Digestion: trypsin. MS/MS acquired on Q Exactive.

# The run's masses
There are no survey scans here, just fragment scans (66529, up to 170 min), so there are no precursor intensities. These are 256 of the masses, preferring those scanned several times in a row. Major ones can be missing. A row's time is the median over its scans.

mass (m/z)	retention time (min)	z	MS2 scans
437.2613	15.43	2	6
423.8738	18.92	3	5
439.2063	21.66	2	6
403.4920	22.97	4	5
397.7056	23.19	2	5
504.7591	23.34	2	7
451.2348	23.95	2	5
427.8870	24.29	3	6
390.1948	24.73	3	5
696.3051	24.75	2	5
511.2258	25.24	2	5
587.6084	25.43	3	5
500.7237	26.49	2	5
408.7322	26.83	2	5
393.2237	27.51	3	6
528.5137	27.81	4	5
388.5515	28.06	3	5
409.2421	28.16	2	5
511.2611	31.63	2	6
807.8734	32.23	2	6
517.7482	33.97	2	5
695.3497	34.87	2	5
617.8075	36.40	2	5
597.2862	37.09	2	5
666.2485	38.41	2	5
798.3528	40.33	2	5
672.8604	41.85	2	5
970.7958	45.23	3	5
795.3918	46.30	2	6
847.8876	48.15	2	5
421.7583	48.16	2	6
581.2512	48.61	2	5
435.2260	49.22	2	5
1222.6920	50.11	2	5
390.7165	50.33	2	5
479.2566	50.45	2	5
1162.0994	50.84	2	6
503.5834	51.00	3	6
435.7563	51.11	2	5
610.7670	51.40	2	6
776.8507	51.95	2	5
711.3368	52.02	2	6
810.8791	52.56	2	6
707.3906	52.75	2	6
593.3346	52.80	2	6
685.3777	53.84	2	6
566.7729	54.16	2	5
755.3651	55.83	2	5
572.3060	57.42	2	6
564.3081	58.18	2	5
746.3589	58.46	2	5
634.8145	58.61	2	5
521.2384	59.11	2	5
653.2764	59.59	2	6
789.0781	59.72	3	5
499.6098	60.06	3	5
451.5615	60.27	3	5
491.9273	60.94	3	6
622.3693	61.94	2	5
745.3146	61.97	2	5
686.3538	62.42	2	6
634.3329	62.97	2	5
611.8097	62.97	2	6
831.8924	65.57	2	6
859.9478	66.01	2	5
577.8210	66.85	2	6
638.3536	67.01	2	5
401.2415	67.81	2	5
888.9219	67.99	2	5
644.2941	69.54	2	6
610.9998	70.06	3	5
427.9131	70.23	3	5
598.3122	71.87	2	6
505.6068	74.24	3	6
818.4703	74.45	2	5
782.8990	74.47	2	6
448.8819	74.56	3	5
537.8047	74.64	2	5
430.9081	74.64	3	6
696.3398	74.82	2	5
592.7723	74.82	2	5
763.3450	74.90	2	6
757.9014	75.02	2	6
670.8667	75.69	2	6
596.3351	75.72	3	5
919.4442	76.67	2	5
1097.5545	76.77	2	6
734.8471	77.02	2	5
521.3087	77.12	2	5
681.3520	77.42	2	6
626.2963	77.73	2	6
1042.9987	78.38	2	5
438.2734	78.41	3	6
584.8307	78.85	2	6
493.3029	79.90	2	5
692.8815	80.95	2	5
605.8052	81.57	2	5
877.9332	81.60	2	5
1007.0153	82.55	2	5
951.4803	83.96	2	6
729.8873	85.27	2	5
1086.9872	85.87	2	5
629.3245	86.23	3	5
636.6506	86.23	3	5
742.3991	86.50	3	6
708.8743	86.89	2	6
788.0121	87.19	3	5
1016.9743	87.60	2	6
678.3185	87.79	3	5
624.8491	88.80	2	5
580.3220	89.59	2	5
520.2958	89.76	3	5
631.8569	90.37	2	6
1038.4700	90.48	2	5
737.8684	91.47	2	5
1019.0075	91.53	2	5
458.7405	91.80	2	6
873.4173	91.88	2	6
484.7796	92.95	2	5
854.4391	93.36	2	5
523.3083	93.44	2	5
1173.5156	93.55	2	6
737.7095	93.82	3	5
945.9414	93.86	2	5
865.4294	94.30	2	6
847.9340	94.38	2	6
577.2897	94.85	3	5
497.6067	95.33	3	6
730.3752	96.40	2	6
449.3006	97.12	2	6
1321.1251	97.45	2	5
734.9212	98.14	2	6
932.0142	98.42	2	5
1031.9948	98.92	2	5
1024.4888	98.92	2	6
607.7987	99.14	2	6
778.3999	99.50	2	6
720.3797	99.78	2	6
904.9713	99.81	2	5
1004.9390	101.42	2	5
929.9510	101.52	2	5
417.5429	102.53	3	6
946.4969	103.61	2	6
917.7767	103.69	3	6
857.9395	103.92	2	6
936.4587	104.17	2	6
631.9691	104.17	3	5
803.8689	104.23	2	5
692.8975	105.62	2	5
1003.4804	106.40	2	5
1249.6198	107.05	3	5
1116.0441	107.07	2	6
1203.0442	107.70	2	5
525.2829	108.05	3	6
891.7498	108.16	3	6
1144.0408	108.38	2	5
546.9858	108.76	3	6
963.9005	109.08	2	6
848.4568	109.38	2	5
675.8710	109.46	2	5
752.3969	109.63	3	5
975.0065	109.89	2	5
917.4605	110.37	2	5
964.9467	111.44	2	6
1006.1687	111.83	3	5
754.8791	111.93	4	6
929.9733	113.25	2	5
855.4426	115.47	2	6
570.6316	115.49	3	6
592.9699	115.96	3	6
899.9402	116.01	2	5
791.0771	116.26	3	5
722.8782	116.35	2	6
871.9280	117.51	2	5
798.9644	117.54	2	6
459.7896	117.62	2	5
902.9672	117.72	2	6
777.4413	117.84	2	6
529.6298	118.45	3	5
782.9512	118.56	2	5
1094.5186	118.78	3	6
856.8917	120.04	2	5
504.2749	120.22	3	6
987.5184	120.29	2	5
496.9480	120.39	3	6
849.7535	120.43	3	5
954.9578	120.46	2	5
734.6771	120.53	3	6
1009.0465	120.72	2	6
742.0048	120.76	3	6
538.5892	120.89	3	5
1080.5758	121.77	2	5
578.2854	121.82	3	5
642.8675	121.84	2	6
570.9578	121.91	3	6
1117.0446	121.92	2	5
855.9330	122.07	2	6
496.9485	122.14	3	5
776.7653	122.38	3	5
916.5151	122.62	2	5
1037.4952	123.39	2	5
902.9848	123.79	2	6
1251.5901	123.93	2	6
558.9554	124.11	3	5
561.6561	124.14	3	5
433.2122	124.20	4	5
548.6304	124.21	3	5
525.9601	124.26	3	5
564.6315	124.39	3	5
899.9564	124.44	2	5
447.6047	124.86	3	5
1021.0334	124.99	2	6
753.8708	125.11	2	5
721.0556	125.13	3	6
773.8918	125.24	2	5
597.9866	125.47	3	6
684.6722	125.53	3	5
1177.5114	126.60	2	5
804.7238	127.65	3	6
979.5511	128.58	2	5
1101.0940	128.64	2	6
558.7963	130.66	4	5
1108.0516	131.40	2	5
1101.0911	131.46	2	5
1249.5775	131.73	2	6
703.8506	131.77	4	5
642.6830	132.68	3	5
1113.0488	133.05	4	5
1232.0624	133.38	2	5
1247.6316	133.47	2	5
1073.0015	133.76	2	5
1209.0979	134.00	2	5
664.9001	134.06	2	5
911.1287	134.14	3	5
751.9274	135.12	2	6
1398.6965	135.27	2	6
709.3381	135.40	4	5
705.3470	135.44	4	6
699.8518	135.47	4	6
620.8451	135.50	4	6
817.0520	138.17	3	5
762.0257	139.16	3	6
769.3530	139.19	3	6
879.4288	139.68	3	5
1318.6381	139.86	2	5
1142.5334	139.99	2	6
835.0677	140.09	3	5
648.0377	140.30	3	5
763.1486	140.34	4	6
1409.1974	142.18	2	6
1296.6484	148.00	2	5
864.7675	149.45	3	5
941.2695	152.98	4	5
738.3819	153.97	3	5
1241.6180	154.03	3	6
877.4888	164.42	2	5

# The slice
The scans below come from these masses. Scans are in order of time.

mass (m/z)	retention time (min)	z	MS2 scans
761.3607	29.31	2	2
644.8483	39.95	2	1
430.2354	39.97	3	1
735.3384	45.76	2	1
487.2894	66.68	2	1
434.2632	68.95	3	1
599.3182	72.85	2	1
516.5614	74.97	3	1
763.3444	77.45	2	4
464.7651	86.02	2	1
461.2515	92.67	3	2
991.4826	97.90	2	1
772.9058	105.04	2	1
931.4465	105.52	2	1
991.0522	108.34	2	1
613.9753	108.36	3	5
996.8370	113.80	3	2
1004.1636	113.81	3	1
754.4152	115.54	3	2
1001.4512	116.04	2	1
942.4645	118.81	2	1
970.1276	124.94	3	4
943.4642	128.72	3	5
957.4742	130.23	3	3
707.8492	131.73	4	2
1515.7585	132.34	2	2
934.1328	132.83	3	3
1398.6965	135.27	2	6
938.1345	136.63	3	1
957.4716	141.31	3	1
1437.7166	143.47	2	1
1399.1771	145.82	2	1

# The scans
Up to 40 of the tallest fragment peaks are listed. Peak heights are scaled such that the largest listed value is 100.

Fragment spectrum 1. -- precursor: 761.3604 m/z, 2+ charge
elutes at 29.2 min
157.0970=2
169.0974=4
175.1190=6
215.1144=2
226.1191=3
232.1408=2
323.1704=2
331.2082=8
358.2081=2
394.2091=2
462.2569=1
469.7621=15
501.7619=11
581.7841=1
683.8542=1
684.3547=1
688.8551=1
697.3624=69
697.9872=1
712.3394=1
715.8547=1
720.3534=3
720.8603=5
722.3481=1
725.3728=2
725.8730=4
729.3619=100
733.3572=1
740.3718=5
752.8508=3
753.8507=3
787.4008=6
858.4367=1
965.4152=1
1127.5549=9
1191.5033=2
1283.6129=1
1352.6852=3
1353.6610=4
Marked peaks: no ion series assigned
Possible peptides: unassigned

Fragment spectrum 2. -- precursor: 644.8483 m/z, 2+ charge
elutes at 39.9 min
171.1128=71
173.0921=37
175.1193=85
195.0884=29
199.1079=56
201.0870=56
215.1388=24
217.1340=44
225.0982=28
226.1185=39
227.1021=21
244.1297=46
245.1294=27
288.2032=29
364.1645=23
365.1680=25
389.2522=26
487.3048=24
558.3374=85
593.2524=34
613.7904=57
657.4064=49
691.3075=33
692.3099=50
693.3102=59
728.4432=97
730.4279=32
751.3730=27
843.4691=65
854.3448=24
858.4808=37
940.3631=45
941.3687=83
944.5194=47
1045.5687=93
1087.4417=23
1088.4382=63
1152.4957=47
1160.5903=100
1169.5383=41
Marked peaks: 175.12 -> y1 +R; 288.20 -> y2 +L; 487.30 -> y4 +AQ; 558.34 -> y5 +A; 657.41 -> y6 +V; 728.44 -> y7 +A; 843.47 -> y8 +D; 944.52 -> y9 +T; 1045.57 -> y10 +T; 1160.59 -> y11 +D; 244.13 -> b2 +KD; 226.12 -> b2-H2O; 227.10 -> b2-NH3; 171.11 -> internal-AV
Possible peptides:
1. KDTTDAVAAQLR (prob. 0.99)

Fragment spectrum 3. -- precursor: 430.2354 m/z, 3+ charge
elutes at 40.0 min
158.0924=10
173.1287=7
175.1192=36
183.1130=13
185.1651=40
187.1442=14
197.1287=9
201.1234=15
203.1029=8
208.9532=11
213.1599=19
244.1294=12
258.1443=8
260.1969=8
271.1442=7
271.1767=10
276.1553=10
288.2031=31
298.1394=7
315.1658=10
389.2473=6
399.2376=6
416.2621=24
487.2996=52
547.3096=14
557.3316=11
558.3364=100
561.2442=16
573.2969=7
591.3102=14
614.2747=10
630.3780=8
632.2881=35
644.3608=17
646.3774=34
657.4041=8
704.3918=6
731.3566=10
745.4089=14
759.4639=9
Same neutral mass as scan 2, in a different charge state and at about the same time. Recurring here: that scan's b2, y1, y2, y4, y5 and y6.
Marked peaks: 175.12 -> y1 +R; 288.20 -> y2 +L; 416.26 -> y3 +Q; 487.30 -> y4 +A; 558.34 -> y5 +A; 657.40 -> y6 +V; 244.13 -> b2 +KD; 632.29 -> b6; 731.36 -> b7 +V; 158.09 -> y1-NH3; 271.18 -> y2-NH3; 399.24 -> y3-NH3; 614.27 -> b6-H2O; 203.10 -> internal-TT
Possible peptides:
1. KDTTDAVAAQLR (prob. 0.99)

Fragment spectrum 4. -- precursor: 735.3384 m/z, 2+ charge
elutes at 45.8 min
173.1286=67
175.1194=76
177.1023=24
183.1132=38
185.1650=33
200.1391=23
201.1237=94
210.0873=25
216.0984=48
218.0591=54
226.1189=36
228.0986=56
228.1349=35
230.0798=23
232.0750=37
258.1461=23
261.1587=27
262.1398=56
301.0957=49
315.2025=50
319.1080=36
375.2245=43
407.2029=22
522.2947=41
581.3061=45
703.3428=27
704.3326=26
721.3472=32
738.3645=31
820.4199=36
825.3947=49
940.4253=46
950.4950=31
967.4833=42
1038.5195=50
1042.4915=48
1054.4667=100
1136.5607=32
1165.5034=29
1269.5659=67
Marked peaks: 262.14 -> y2 +DK; 375.22 -> y3 +L; 522.29 -> y4 +F; 738.36 -> y6 +SE; 825.39 -> y7 +S; 940.43 -> y8 +D; 1054.47 -> y9 +N; 1269.57 -> y11 +SQ; 201.12 -> b2 +VT; 721.35 -> y6-NH3; 1165.50 -> y10-NH3; 183.11 -> b2-H2O; 173.13 -> a2; 216.10 -> internal-SQ; 261.16 -> internal-FL
Possible peptides:
1. VTSQNDSSEFLDK (prob. 0.90)

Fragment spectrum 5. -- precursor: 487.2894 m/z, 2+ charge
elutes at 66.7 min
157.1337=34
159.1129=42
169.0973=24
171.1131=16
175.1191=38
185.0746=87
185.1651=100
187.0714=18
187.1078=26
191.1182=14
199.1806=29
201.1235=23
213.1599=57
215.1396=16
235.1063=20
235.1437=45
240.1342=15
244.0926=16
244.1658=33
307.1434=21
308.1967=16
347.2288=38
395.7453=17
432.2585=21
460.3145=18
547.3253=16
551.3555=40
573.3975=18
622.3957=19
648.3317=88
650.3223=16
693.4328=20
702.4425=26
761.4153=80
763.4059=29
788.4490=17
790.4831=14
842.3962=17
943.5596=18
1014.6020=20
Marked peaks: 175.12 -> y1 +R; 432.26 -> y4 +LSG; 648.33 -> y6 +SE; 761.42 -> y7 +I; 213.16 -> b2 +VL; 185.17 -> a2
Possible peptides:
1. VLISELSGR (prob. 0.98)

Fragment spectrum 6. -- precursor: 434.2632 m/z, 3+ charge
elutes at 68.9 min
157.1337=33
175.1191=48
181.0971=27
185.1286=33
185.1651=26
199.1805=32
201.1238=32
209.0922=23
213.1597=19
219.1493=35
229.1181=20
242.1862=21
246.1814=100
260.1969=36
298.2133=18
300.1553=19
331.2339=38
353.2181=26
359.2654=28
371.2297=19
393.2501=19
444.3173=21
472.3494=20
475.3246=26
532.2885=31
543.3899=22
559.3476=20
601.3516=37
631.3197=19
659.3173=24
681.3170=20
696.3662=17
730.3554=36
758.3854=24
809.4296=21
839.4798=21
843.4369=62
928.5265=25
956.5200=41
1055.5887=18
Marked peaks: 246.18 -> y2 +VK; 359.27 -> y3 +I; 472.35 -> y4 +L; 543.39 -> y5 +A; 601.35 -> y10++; 532.29 -> b4; 758.39 -> b6 +PE; 1055.59 -> b9 +ALI; 219.15 -> a2; 298.21 -> internal-ALI
Possible peptides:
1. VFREPEALIVK (prob. 0.99)

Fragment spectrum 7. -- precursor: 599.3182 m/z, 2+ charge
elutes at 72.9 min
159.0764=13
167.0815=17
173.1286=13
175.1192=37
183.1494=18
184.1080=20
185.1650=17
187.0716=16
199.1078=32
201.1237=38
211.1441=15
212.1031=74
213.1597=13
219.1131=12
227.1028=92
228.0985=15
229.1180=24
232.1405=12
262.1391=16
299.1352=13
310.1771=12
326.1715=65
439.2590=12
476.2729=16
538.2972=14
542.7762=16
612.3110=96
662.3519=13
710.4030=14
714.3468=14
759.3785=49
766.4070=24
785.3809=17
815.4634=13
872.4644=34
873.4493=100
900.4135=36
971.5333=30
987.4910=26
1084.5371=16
Marked peaks: 175.12 -> y1 +R; 232.14 -> y2 +G; 612.31 -> y6; 759.38 -> y7 +F; 872.46 -> y8 +I; 971.53 -> y9 +V; 227.10 -> b2 +PE; 326.17 -> b3 +V; 439.26 -> b4 +I; 199.11 -> a2; 159.08 -> internal-EG-CO; 185.17 -> internal-VI-CO; 187.07 -> internal-EG; 201.12 -> internal-EV-CO; 213.16 -> internal-VI; 229.12 -> internal-EV
Possible peptides:
1. PEVIFPGPEGR (prob. 0.99)

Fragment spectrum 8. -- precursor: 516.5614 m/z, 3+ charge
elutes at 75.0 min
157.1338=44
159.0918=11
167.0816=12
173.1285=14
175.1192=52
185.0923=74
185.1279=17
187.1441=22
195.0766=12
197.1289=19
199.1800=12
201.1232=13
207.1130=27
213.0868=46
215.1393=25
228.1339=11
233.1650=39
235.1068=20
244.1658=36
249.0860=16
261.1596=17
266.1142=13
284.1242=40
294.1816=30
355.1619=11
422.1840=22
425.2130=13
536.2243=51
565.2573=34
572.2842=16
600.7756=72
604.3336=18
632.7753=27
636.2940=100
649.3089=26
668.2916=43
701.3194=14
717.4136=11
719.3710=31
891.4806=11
Marked peaks: 175.12 -> y1 +R; 422.18 -> y3 +SC[Carbamidomethyl]; 536.22 -> y4 +N; 649.31 -> y5 +I; 632.78 -> y10++; 668.29 -> y11++ +A; 213.09 -> b2 +DP; 284.12 -> b3 +A; 355.16 -> b4 +A; 600.78 -> y10-CH4SO++; 636.29 -> y11-CH4SO++; 195.08 -> b2-H2O; 266.11 -> b3-H2O; 185.09 -> a2
Possible peptides:
1. DPAAVM[Oxidation]FEINSC[Carbamidomethyl]R plus a sodium ion in place of a proton (+21.982 Da), site not determined (prob. 0.90)

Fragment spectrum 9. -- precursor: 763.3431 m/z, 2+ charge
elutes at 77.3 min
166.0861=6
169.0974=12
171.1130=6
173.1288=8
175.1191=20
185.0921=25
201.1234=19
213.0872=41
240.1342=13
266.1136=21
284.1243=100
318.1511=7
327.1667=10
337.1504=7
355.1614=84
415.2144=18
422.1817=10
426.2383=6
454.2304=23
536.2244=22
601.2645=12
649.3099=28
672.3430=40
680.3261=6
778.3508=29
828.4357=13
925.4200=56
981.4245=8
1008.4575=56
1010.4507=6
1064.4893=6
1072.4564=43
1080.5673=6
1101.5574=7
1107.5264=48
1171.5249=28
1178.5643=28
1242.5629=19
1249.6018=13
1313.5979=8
Compared with scan 8, this peptide measures about 21.99 Da lighter. Recurring here: scan 8's b2, b3, b4, y1, y3, y4 and y5.
Marked peaks: 175.12 -> y1 +R; 422.18 -> y3 +SC[Carbamidomethyl]; 536.22 -> y4 +N; 649.31 -> y5 +I; 778.35 -> y6 +E; 925.42 -> y7 +F; 1072.46 -> y8 +M[Oxidation]; 1171.52 -> y9 +V; 1242.56 -> y10 +A; 1313.60 -> y11 +A; 213.09 -> b2 +DP; 284.12 -> b3 +A; 355.16 -> b4 +A; 454.23 -> b5 +V; 601.26 -> b6 +M[Oxidation]; 1008.46 -> y8-CH4SO; 1107.53 -> y9-CH4SO; 1178.56 -> y10-CH4SO; 1249.60 -> y11-CH4SO; 266.11 -> b3-H2O; 337.15 -> b4-H2O; 185.09 -> a2; 327.17 -> a4; 426.24 -> a5; 169.10 -> internal-PA; 171.11 -> internal-AV; 240.13 -> internal-PAA; 318.15 -> internal-AVM[Oxidation]
Possible peptides:
1. DPAAVM[Oxidation]FEINSC[Carbamidomethyl]R (prob. 0.99)

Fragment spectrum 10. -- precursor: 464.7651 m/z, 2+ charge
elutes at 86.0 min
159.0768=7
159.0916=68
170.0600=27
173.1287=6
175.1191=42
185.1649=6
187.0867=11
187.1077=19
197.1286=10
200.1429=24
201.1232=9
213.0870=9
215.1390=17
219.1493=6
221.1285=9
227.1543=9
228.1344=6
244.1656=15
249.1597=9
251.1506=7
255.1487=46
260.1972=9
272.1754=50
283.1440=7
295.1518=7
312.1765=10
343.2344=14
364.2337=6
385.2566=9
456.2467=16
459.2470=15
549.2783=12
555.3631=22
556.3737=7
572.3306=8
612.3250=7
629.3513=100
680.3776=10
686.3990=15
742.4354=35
Marked peaks: 175.12 -> y1 +R; 312.18 -> y2 +H; 459.25 -> y3 +F; 572.33 -> y4 +L; 629.35 -> y5 +G; 742.44 -> y6 +L; 295.15 -> y2-NH3; 612.33 -> y5-NH3; 272.18 -> a2; 456.25 -> precursor-NH3++; 159.09 -> imm(W)
Possible peptides:
1. WLGLFHR (prob. 0.99)

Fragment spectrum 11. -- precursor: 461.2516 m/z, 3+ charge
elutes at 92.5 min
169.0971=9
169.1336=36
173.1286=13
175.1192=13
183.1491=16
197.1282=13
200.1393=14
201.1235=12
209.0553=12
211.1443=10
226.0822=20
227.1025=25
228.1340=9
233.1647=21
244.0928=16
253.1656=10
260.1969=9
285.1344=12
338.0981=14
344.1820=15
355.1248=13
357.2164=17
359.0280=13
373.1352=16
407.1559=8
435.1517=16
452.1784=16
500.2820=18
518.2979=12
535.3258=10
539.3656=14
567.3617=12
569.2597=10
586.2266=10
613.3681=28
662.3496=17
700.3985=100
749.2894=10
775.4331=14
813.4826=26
Marked peaks: 344.18 -> y3 +PID; 500.28 -> y4 +R; 613.37 -> y5 +L; 700.40 -> y6 +S; 813.48 -> y7 +L; 244.09 -> b2 +EN; 373.14 -> b3 +E; 569.26 -> b5 +PV; 226.08 -> b2-H2O; 355.12 -> b3-H2O; 452.18 -> b4-H2O; 169.13 -> internal-PV-CO; 173.13 -> internal-LS-CO; 183.15 -> internal-PI-CO; 197.13 -> internal-PV; 201.12 -> internal-LS; 211.14 -> internal-PI; 227.10 -> internal-EP
Possible peptides:
1. ENEPVLSLRPID (prob. 0.99)

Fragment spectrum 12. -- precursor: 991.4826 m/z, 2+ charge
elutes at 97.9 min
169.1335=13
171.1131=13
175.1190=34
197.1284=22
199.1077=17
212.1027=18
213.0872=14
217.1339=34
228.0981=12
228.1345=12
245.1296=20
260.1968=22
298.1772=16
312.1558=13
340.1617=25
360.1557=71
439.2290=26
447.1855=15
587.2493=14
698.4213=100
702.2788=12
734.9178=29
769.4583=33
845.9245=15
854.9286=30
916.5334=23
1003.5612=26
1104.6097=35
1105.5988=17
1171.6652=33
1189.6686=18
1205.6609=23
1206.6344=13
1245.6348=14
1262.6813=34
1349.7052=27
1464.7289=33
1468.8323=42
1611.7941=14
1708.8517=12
Marked peaks: 260.20 -> y2 +IK; 698.42 -> y6; 769.46 -> y7 +A; 916.53 -> y8 +F; 1003.56 -> y9 +S; 1104.61 -> y10 +T; 1205.66 -> y11 +T; 1262.68 -> y12 +G; 1349.71 -> y13 +S; 1464.73 -> y14 +D; 1611.79 -> y15 +F; 1708.85 -> y16 +P; 854.93 -> y16++; 1245.63 -> y12-NH3; 845.92 -> y16-H2O++; 702.28 -> b7-H2O; 171.11 -> internal-TP-CO; 199.11 -> internal-TP; 212.10 -> internal-PN; 217.13 -> internal-PF-CO; 228.13 -> internal-QV; 245.13 -> internal-PF; 340.16 -> internal-PNQ; 360.16 -> internal-PFD; 439.23 -> internal-PNQV; 447.19 -> internal-PFDS
Possible peptides:
1. DGTPFDSGTTSFAPNQVIK (prob. 0.99)

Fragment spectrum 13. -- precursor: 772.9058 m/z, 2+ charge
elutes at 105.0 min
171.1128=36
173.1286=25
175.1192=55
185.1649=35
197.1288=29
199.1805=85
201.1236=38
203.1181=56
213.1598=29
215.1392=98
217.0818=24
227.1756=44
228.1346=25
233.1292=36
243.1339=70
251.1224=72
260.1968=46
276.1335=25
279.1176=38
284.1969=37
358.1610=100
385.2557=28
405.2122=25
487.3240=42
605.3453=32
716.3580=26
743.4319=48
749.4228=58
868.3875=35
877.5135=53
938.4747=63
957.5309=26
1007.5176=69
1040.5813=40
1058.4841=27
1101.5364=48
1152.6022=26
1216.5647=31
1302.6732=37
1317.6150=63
Marked peaks: 175.12 -> y1 +R; 385.26 -> y3 +PL; 605.35 -> y5 +GY; 938.47 -> y8 +GFE; 1101.54 -> y9 +Y; 1216.56 -> y10 +D; 1317.62 -> y11 +T; 227.18 -> b2 +IL; 199.18 -> a2
Possible peptides:
1. ILTDYGFEGYPLR picked at isotope +1 (prob. 0.99)

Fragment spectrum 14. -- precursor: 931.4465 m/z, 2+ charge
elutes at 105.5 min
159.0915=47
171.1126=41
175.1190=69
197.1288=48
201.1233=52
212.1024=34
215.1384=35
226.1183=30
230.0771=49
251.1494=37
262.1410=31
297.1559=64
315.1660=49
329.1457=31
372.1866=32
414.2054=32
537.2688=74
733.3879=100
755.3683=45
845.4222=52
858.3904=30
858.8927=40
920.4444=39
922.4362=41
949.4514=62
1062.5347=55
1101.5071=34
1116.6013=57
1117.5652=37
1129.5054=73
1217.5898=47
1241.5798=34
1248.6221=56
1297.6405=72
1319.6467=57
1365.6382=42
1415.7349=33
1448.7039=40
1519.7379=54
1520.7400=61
Marked peaks: no ion series assigned
Possible peptides: unidentified

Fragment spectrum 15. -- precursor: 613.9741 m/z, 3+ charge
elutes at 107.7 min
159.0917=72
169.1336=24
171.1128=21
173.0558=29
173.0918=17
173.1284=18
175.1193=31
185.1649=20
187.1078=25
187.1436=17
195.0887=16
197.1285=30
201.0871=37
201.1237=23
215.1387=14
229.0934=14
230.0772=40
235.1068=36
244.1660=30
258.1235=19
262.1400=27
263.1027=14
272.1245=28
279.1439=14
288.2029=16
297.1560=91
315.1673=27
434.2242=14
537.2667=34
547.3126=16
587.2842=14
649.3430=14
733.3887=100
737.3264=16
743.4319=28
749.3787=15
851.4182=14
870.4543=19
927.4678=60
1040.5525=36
Marked peaks: 262.14 -> y2 +DK; 537.27 -> y4 +FQ; 733.39 -> y6 +PV; 870.45 -> y7 +H; 927.47 -> y8 +G; 1040.55 -> y9 +L; 649.34 -> y11++ +AW; 749.38 -> y13++ +AE; 173.06 -> b2 +GD; 230.08 -> b3 +G; 272.12 -> internal-AEA; 587.28 -> internal-PVFQD; 159.09 -> imm(W)
Possible peptides:
1. GDGIAEAWLGHPVFQDK (prob. 0.99)

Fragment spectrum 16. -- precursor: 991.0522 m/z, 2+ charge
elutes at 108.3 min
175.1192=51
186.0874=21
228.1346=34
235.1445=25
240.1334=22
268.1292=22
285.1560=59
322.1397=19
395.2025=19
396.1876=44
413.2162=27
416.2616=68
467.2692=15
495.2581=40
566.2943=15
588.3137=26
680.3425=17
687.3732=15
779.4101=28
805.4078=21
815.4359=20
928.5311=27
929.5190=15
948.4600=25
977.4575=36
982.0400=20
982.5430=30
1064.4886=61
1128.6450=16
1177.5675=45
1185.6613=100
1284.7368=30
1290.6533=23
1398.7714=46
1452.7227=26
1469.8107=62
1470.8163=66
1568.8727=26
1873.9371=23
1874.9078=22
Marked peaks: 175.12 -> y1 +R; 416.26 -> y4 +GIA; 588.31 -> y6 +GD; 687.37 -> y7 +V; 815.44 -> y8 +Q; 928.53 -> y9 +L; 1128.65 -> y11 +TV; 1185.66 -> y12 +G; 1284.74 -> y13 +V; 1398.77 -> y14 +N; 1469.81 -> y15 +A; 1568.87 -> y16 +V; 186.09 -> b2 +QG; 285.16 -> b3 +V; 413.22 -> b4 +Q; 268.13 -> b3-NH3; 395.20 -> b4-H2O; 396.19 -> b4-NH3; 495.26 -> b5-NH3; 566.29 -> b6-NH3; 680.34 -> b7-NH3; 779.41 -> b8-NH3; 982.04 -> precursor-H2O++; 982.54 -> precursor-NH3++; 228.13 -> internal-VQ; 1470.82 -> y15 isotope
Possible peptides:
1. QGVQVANVGTVLQVGDGIAR (prob. 0.99)

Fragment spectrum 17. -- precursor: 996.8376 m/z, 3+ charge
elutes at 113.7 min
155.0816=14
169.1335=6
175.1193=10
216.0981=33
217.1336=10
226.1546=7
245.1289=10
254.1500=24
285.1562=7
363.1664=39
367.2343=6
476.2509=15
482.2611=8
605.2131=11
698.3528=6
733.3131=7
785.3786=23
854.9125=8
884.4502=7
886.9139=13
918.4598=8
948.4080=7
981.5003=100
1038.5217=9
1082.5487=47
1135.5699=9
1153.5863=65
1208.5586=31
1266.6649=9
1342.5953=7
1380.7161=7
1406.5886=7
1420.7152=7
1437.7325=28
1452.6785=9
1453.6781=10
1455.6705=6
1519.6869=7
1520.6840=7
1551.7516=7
Marked peaks: 175.12 -> y1 +R; 698.35 -> y6; 785.38 -> y7 +S; 884.45 -> y8 +V; 981.50 -> y9 +P; 1082.55 -> y10 +T; 1153.59 -> y11 +A; 1266.66 -> y12 +L; 1380.72 -> y13 +N; 1437.73 -> y14 +G; 216.10 -> b2 +SQ; 363.17 -> b3 +F; 476.25 -> b4 +I; 1208.56 -> b10; 1452.68 -> b12 +PF; 1551.75 -> b13 +V; 918.46 -> b16++ +GNL; 1135.57 -> y11-H2O; 1420.72 -> y14-NH3; 217.13 -> internal-PF-CO; 226.15 -> internal-KP; 245.13 -> internal-PF; 285.16 -> internal-GNL; 1453.68 -> b12 isotope
Possible peptides:
1. SQFIKPYNDDPFVGNLATPVSTSSFTR (prob. 0.99)

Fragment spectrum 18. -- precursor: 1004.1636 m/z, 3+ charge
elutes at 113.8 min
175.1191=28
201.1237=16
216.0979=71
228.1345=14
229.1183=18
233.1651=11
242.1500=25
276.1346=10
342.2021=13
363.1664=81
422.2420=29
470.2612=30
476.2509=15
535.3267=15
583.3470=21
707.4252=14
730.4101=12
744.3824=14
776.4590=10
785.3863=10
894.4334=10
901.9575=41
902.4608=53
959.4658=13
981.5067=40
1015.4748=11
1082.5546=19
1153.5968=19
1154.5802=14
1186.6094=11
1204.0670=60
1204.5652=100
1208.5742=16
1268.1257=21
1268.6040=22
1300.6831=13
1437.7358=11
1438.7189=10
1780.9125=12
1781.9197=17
Marked peaks: 175.12 -> y1 +R; 785.39 -> y7; 981.51 -> y9 +PV; 1082.55 -> y10 +T; 1153.60 -> y11 +A; 1437.74 -> y14 +GNL; 1780.91 -> y17 +PFV; 959.47 -> y18++ +D[Cation:Na]; 1204.07 -> y22++; 1268.13 -> y23++ +K; 216.10 -> b2 +SQ; 363.17 -> b3 +F; 476.25 -> b4 +I; 1015.47 -> b18++; 342.20 -> b6-H2O++; 228.13 -> internal-NL; 276.13 -> internal-QF; 1204.57 -> y22++ isotope; 1781.92 -> y17 isotope
Possible peptides:
1. SQFIKPYNDDPFVGNLATPVSTSSFTR + a sodium ion in place of a proton (+21.982 Da) (site open) (prob. 0.40)

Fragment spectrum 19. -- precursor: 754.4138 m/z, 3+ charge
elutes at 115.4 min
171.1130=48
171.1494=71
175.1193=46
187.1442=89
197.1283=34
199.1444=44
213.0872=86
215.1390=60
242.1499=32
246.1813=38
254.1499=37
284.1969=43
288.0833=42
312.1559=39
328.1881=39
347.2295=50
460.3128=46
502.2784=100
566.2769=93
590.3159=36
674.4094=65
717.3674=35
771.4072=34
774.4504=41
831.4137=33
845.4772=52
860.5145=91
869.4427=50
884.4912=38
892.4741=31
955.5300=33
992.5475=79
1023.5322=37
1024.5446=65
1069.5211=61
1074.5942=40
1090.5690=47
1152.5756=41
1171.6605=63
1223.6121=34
Marked peaks: 246.18 -> y2 +VK; 347.23 -> y3 +T; 460.31 -> y4 +L; 674.41 -> y6 +VD; 860.51 -> y8 +SV; 1074.59 -> y10 +DV; 1171.66 -> y11 +P; 215.14 -> b2 +LT; 892.47 -> b8; 1090.57 -> b10 +PT; 197.13 -> b2-H2O; 254.15 -> b3-H2O; 187.14 -> a2; 312.16 -> internal-PDV; 328.19 -> internal-VDL
Possible peptides:
1. LTGM[Oxidation]AFRVPTPDVSVVDLTVK (prob. 0.90)

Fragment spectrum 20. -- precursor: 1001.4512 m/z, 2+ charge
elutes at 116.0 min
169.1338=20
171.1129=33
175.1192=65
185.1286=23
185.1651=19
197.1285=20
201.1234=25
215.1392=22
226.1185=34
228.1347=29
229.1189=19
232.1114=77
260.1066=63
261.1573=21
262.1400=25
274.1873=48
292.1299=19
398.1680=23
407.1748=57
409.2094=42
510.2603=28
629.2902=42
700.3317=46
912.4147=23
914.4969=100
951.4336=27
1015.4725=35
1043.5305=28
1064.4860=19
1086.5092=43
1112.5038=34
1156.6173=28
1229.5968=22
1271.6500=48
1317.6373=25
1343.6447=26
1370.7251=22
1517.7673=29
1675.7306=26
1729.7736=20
Marked peaks: 262.14 -> y2 +DK; 409.21 -> y3 +F; 629.29 -> y5 +GY; 700.33 -> y6 +A; 1015.47 -> y9 +SEV; 1086.51 -> y10 +A; 1343.64 -> y13 +SGL; 1675.73 -> y16 +GDC[Carbamidomethyl]; 171.11 -> a2; 228.13 -> internal-VAG; 292.13 -> internal-AGY; 398.17 -> internal-PQGD
Possible peptides:
1. TPQGDC[Carbamidomethyl]SGLASEVAGYFDK (prob. 0.90)

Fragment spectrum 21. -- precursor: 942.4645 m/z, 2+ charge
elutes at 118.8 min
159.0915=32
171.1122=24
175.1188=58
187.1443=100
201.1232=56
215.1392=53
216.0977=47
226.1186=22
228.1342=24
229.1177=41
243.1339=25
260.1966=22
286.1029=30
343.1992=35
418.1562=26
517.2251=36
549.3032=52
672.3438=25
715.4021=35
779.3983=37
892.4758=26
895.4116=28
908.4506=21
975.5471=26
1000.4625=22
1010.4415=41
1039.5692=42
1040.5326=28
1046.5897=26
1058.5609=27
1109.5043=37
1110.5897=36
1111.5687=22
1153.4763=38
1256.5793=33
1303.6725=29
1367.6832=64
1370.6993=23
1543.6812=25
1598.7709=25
Marked peaks: 260.20 -> y2 +IK; 779.40 -> y7; 892.48 -> y8 +I; 1110.59 -> y10 +AF; 1367.68 -> y12 +EQ; 418.16 -> b4; 517.23 -> b5 +V; 715.40 -> y7-CH4SO; 975.55 -> y9-CH4SO; 1046.59 -> y10-CH4SO; 286.10 -> b3-H2O
Possible peptides:
1. DSTNVEQAFITM[Oxidation]AAEIK (prob. 0.90)

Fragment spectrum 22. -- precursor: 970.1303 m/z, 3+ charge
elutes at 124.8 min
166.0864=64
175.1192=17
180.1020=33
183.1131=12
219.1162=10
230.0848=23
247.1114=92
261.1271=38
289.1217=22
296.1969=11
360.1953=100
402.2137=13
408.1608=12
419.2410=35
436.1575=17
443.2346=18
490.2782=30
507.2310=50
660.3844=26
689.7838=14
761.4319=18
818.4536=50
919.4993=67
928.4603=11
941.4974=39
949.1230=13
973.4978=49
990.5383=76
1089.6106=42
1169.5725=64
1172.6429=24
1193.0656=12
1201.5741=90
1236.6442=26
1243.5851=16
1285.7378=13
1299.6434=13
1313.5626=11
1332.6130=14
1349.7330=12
Marked peaks: 175.12 -> y1 +R; 419.24 -> y3 +PF; 490.28 -> y4 +A; 660.38 -> y6 +GI; 761.43 -> y7 +T; 818.45 -> y8 +G; 919.50 -> y9 +T; 990.54 -> y10 +A; 1089.61 -> y11 +V; 247.11 -> b2 +VM[Oxidation]; 360.20 -> b3 +L; 402.21 -> y3-NH3; 183.11 -> b2-CH4SO; 296.20 -> b3-CH4SO; 219.12 -> a2; 261.13 -> internal-M[Oxidation]L
Possible peptides:
1. VM[Oxidation]LMPEDDPNMTYIMVATGTGIAPFR with a sodium ion in place of a proton (+21.982 Da); the site is not settled (prob. 0.35)

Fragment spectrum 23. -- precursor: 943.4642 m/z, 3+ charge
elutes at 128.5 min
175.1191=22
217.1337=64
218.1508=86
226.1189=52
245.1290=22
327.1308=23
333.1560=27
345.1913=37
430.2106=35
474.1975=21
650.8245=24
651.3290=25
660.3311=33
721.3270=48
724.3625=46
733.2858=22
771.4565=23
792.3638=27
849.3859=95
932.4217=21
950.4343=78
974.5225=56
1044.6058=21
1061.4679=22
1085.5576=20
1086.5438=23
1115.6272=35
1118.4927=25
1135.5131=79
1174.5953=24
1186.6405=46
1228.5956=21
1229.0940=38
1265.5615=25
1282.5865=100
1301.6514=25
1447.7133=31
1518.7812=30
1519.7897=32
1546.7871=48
Marked peaks: 218.15 -> y2 +AK; 721.33 -> y6; 792.36 -> y7 +A; 849.39 -> y8 +G; 950.43 -> y9 +T; 1135.51 -> y11 +GQ; 1282.59 -> y12 +F; 1228.60 -> y22++; 226.12 -> b3 +AGP; 430.21 -> b5 +FG; 974.52 -> b9; 650.82 -> b12++ +PDN; 1447.71 -> b13 +F; 724.36 -> b13++; 1546.79 -> b14 +V; 932.42 -> y9-H2O; 1061.47 -> y10-NH3; 1118.49 -> y11-NH3; 1265.56 -> y12-NH3; 1518.78 -> a14; 217.13 -> internal-PF-CO; 245.13 -> internal-PF; 327.13 -> internal-PDN; 333.16 -> internal-FGQ; 474.20 -> internal-PDNF; 651.33 -> b12++ isotope; 1229.09 -> y22++ isotope; 1519.79 -> a14 isotope
Possible peptides:
1. AGPFGQLFRPDNFVFGQTGAGNNW[Dioxidation]AK (prob. 0.85)

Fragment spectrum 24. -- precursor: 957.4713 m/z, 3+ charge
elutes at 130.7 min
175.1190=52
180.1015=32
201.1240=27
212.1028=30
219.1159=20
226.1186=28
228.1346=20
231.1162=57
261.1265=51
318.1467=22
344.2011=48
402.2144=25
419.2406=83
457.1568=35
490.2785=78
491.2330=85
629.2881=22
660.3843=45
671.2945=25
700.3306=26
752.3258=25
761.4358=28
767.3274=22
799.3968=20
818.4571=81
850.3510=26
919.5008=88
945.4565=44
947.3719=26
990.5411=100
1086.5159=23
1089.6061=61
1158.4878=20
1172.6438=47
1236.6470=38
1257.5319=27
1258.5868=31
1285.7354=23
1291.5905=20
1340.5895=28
Marked peaks: 175.12 -> y1 +R; 419.24 -> y3 +PF; 490.28 -> y4 +A; 660.38 -> y6 +GI; 761.44 -> y7 +T; 818.46 -> y8 +G; 919.50 -> y9 +T; 990.54 -> y10 +A; 1089.61 -> y11 +V; 231.12 -> b2 +VM; 344.20 -> b3 +L; 402.21 -> y3-NH3; 212.10 -> internal-PN; 457.16 -> internal-PEDD
Possible peptides:
1. VMLMPEDDPNMTYIMVATGTGIAPFR (prob. 0.90)

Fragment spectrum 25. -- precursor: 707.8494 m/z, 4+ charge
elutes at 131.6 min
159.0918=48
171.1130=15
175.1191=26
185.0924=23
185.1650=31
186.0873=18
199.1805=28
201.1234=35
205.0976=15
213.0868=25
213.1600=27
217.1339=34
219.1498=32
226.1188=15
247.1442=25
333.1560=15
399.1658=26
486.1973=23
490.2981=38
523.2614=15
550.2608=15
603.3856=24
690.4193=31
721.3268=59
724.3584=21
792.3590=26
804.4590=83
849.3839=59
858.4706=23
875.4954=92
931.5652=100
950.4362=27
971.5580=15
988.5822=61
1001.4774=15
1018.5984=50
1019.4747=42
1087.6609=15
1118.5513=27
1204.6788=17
Marked peaks: 550.26 -> y4; 721.33 -> y6 +GN; 792.36 -> y7 +A; 849.38 -> y8 +G; 950.44 -> y9 +T; 226.12 -> b3 +AGP; 724.36 -> b13++; 201.12 -> y2-NH3; 186.09 -> internal-GAG; 333.16 -> internal-FGQ; 159.09 -> imm(W)
Possible peptides:
1. AGPFGQLFRPDNFVFGQTGAGNNW[Dioxidation]AK (prob. 0.40)

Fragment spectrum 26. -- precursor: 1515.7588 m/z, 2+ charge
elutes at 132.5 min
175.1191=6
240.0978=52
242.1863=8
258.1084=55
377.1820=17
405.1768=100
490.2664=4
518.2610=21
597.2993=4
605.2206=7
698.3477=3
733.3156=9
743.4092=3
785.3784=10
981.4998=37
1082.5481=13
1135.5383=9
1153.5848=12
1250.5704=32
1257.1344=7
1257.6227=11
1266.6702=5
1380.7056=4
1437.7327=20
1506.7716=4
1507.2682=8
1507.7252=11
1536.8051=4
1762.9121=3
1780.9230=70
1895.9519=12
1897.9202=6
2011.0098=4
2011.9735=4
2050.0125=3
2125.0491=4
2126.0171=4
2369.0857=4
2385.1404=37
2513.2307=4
Against scan 17, the neutral mass is about 42.01 Da heavier. Recurring here: scan 17's y6, y7, y9, y10, y11, y12, y13 and y14. Moved by the same mass: that scan's b2 to 258.11, b3 to 405.18, b4 to 518.26, b10 to 1250.57.
Marked peaks: 175.12 -> y1 +R; 597.30 -> y5; 698.35 -> y6 +T; 785.38 -> y7 +S; 981.50 -> y9 +PV; 1082.55 -> y10 +T; 1153.58 -> y11 +A; 1266.67 -> y12 +L; 1380.71 -> y13 +N; 1437.73 -> y14 +G; 1536.81 -> y15 +V; 1780.92 -> y17 +PF; 1895.95 -> y18 +D; 2385.14 -> y22; 2513.23 -> y23 +K; 258.11 -> b2 +[Acetyl]-SQ; 405.18 -> b3 +F; 518.26 -> b4 +I; 743.41 -> b6 +KP; 1135.54 -> b9 +YND; 1250.57 -> b10 +D; 1762.91 -> y17-H2O; 240.10 -> b2-H2O; 377.18 -> a3; 490.27 -> a4; 242.19 -> internal-IK; 605.22 -> internal-PYNDD
Possible peptides:
1. [Acetyl]-SQFIKPYNDDPFVGNLATPVSTSSFTR (prob. 0.99)

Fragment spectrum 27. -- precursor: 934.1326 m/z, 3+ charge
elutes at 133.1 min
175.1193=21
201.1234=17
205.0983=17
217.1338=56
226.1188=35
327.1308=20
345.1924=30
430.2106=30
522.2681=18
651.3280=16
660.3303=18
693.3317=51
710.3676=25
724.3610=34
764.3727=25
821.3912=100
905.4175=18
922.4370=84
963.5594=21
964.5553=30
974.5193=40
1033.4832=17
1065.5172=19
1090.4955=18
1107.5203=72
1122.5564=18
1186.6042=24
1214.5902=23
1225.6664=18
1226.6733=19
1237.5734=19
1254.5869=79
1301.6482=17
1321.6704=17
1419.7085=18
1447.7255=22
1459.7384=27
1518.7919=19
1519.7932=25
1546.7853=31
Against scan 23, the neutral mass is about 27.99 Da lighter. Recurring here: that scan's b3, b5, b9, b13, b13++ and b14. Moved by the same mass: that scan's y6 to 693.33, y7 to 764.37, y8 to 821.39, y9 to 922.44, y11 to 1107.52.
Marked peaks: 522.27 -> y4; 693.33 -> y6 +GN; 764.37 -> y7 +A; 821.39 -> y8 +G; 922.44 -> y9 +T; 1107.52 -> y11 +GQ; 1254.59 -> y12 +F; 1065.52 -> y19++; 1214.59 -> y22++ +GQL; 226.12 -> b3 +AGP; 430.21 -> b5 +FG; 974.52 -> b9; 1186.60 -> b11 +PD; 1447.73 -> b13 +NF; 724.36 -> b13++; 1546.79 -> b14 +V; 201.12 -> y2-NH3; 905.42 -> y9-NH3; 1033.48 -> y10-NH3; 1090.50 -> y11-NH3; 1237.57 -> y12-NH3; 1518.79 -> a14; 205.10 -> internal-FG; 327.13 -> internal-PDN; 1519.79 -> a14 isotope
Possible peptides:
1. AGPFGQLFRPDNFVFGQTGAGNNW[Trp->Kynurenin]AK (prob. 0.85)

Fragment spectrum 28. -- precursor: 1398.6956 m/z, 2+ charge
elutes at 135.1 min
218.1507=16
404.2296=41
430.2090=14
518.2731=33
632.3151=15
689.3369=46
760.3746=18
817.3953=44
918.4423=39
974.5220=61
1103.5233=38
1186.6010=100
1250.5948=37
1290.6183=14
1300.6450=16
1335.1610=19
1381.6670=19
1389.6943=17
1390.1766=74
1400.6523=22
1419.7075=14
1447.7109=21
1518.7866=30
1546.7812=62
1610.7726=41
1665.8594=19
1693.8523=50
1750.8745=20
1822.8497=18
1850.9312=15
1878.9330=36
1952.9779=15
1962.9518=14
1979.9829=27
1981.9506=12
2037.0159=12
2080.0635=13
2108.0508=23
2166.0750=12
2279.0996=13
Relative to scan 27, this peptide measures about 4.00 Da lighter. The peaks in common include that scan's b5, b9, b11, b13 and b14. Moved by the same mass: that scan's y4 to 518.27, y6 to 689.34, y7 to 760.37, y8 to 817.40, y9 to 918.44.
Marked peaks: 218.15 -> y2 +AK; 404.23 -> y3 +W; 518.27 -> y4 +N; 632.32 -> y5 +N; 689.34 -> y6 +G; 760.37 -> y7 +A; 817.40 -> y8 +G; 918.44 -> y9 +T; 1103.52 -> y11 +GQ; 1250.59 -> y12 +F; 1610.77 -> y15 +NFV; 1822.85 -> y17 +PD; 430.21 -> b5; 974.52 -> b9; 1186.60 -> b11 +PD; 1300.65 -> b12 +N; 1447.71 -> b13 +F; 1546.78 -> b14 +V; 1693.85 -> b15 +F; 1750.87 -> b16 +G; 1878.93 -> b17 +Q; 1979.98 -> b18 +T; 2037.02 -> b19 +G; 2108.05 -> b20 +A; 2279.10 -> b22 +GN; 1962.95 -> b18-NH3; 1518.79 -> a14; 1665.86 -> a15; 1850.93 -> a17; 1389.69 -> precursor-H2O++; 1390.18 -> precursor-NH3++
Possible peptides:
1. AGPFGQLFRPDNFVFGQTGAGNNWAK (prob. 0.99)

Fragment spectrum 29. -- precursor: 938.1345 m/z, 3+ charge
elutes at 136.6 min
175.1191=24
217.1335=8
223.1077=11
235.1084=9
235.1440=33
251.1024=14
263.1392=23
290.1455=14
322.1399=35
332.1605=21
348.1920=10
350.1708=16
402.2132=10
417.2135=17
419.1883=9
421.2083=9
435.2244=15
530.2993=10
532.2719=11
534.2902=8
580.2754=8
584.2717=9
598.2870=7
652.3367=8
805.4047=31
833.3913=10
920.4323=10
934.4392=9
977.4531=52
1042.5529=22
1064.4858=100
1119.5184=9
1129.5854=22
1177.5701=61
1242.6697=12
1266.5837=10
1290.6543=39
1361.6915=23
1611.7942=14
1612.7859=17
Marked peaks: 833.39 -> y8; 934.44 -> y9 +T; 1119.52 -> y11 +GQ; 1266.58 -> y12 +F; 402.21 -> y3-H2O
Possible peptides:
1. AGPFGQLFRPDNFVFGQTGAGNNW[Oxidation]AK (prob. 0.30)

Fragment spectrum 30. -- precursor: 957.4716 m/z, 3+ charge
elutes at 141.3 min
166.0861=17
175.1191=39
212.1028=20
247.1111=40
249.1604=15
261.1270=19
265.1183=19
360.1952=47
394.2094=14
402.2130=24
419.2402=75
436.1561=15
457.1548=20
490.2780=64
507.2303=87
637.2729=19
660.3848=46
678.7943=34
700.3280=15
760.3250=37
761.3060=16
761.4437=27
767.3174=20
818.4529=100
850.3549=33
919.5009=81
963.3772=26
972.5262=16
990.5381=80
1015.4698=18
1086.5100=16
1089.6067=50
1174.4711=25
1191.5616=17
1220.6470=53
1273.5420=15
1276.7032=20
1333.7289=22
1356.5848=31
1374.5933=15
Same precursor as scan 24, but 11 min later. Recurring here: that scan's y1, y3, y4, y6, y8, y9, y10 and y11.
Marked peaks: 175.12 -> y1 +R; 419.24 -> y3 +PF; 490.28 -> y4 +A; 660.38 -> y6 +GI; 818.45 -> y8 +GT; 919.50 -> y9 +T; 990.54 -> y10 +A; 1089.61 -> y11 +V; 1220.65 -> y12 +M; 1333.73 -> y13 +I; 402.21 -> y3-NH3; 972.53 -> y10-H2O; 212.10 -> internal-PN; 265.12 -> internal-TY; 457.15 -> internal-PEDD
Possible peptides:
1. VMLMPEDDPNMTYIMVATGTGIAPFR (prob. 0.90)

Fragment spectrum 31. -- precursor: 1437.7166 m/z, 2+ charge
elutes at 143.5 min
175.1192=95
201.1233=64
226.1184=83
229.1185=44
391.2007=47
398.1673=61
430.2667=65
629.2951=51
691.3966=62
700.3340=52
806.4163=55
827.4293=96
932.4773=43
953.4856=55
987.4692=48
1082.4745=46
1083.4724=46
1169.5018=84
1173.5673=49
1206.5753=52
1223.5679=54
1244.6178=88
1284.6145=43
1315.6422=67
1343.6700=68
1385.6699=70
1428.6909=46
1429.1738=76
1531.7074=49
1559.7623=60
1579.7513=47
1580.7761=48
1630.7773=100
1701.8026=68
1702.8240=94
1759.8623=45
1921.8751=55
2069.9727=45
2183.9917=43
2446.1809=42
Marked peaks: 691.40 -> y7; 806.42 -> y8 +D; 953.49 -> y9 +F; 1173.57 -> y11 +GY; 1343.67 -> y13 +VA; 1559.76 -> y15 +SE; 430.27 -> b4; 827.43 -> b8; 987.47 -> b9 +C[Carbamidomethyl]; 1244.62 -> b12 +SGL; 1315.64 -> b13 +A; 1531.71 -> b15 +SE; 1630.78 -> b16 +V; 1701.80 -> b17 +A; 1921.88 -> b19 +GY; 2183.99 -> b21 +FD; 201.12 -> y2-H2O; 1083.47 -> b21-H2O++; 1284.61 -> b25-NH3++; 1428.69 -> precursor-H2O++; 1429.17 -> precursor-NH3++; 226.12 -> internal-PQ; 229.12 -> internal-EV; 391.20 -> internal-FDK; 398.17 -> internal-PQGD
Possible peptides:
1. KLSTPQGDC[Carbamidomethyl]SGLASEVAGYFDKVSSALS (prob. 0.90)

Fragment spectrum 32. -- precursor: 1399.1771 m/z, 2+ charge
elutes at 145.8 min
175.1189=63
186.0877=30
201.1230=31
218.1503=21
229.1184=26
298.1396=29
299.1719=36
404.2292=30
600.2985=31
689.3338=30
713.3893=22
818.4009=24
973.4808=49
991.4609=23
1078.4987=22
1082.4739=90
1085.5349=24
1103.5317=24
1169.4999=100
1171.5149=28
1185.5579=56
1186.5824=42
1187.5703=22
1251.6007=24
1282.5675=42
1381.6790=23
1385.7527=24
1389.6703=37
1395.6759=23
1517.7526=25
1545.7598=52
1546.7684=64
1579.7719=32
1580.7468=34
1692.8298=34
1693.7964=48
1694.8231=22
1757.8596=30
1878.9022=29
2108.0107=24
Marked peaks: 218.15 -> y2 +AK; 404.23 -> y3 +W; 689.33 -> y6 +GNN; 1103.53 -> y11; 818.40 -> b8; 1186.58 -> b11 +RPD; 1546.77 -> b14 +NFV; 1878.90 -> b17 +FGQ; 2108.01 -> b20 +TGA; 201.12 -> y2-NH3; 1389.67 -> precursor-H2O++; 186.09 -> internal-GAG; 299.17 -> internal-GQL
Possible peptides:
1. AGPFGQLFRPDNFVFGQTGAGNNWAK picked at isotope +1 (prob. 0.70)

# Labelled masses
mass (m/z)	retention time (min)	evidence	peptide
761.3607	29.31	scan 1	no label
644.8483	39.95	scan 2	KDTTDAVAAQLR
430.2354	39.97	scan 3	KDTTDAVAAQLR
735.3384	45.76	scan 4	VTSQNDSSEFLDK
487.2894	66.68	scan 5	VLISELSGR
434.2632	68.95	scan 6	VFREPEALIVK
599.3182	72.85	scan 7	PEVIFPGPEGR
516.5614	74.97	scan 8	DPAAVM[Oxidation]FEINSC[Carbamidomethyl]R and a sodium ion in place of a proton (+21.982 Da), position not fixed by the fragments
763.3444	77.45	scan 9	DPAAVM[Oxidation]FEINSC[Carbamidomethyl]R
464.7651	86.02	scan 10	WLGLFHR
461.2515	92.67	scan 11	ENEPVLSLRPID
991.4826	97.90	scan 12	DGTPFDSGTTSFAPNQVIK
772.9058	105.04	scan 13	ILTDYGFEGYPLR picked at isotope +1
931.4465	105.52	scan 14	no label
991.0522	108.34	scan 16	QGVQVANVGTVLQVGDGIAR
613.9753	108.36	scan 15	GDGIAEAWLGHPVFQDK
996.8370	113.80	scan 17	SQFIKPYNDDPFVGNLATPVSTSSFTR
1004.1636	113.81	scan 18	SQFIKPYNDDPFVGNLATPVSTSSFTR, carrying a sodium ion in place of a proton (+21.982 Da) at an undetermined site (only a guess)
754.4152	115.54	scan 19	LTGM[Oxidation]AFRVPTPDVSVVDLTVK
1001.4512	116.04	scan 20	TPQGDC[Carbamidomethyl]SGLASEVAGYFDK
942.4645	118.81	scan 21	DSTNVEQAFITM[Oxidation]AAEIK
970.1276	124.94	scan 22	VM[Oxidation]LMPEDDPNMTYIMVATGTGIAPFR with a sodium ion in place of a proton (+21.982 Da); the site is not settled (only a guess)
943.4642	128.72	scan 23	AGPFGQLFRPDNFVFGQTGAGNNW[Dioxidation]AK
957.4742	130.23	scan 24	VMLMPEDDPNMTYIMVATGTGIAPFR
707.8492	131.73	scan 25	AGPFGQLFRPDNFVFGQTGAGNNW[Dioxidation]AK (only a guess)
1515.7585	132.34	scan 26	[Acetyl]-SQFIKPYNDDPFVGNLATPVSTSSFTR
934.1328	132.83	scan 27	AGPFGQLFRPDNFVFGQTGAGNNW[Trp->Kynurenin]AK
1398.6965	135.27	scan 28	AGPFGQLFRPDNFVFGQTGAGNNWAK
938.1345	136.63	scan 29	AGPFGQLFRPDNFVFGQTGAGNNW[Oxidation]AK (only a guess)
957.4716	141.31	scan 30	VMLMPEDDPNMTYIMVATGTGIAPFR
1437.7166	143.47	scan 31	KLSTPQGDC[Carbamidomethyl]SGLASEVAGYFDKVSSALS
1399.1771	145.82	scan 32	AGPFGQLFRPDNFVFGQTGAGNNWAK picked at isotope +1 (uncertain)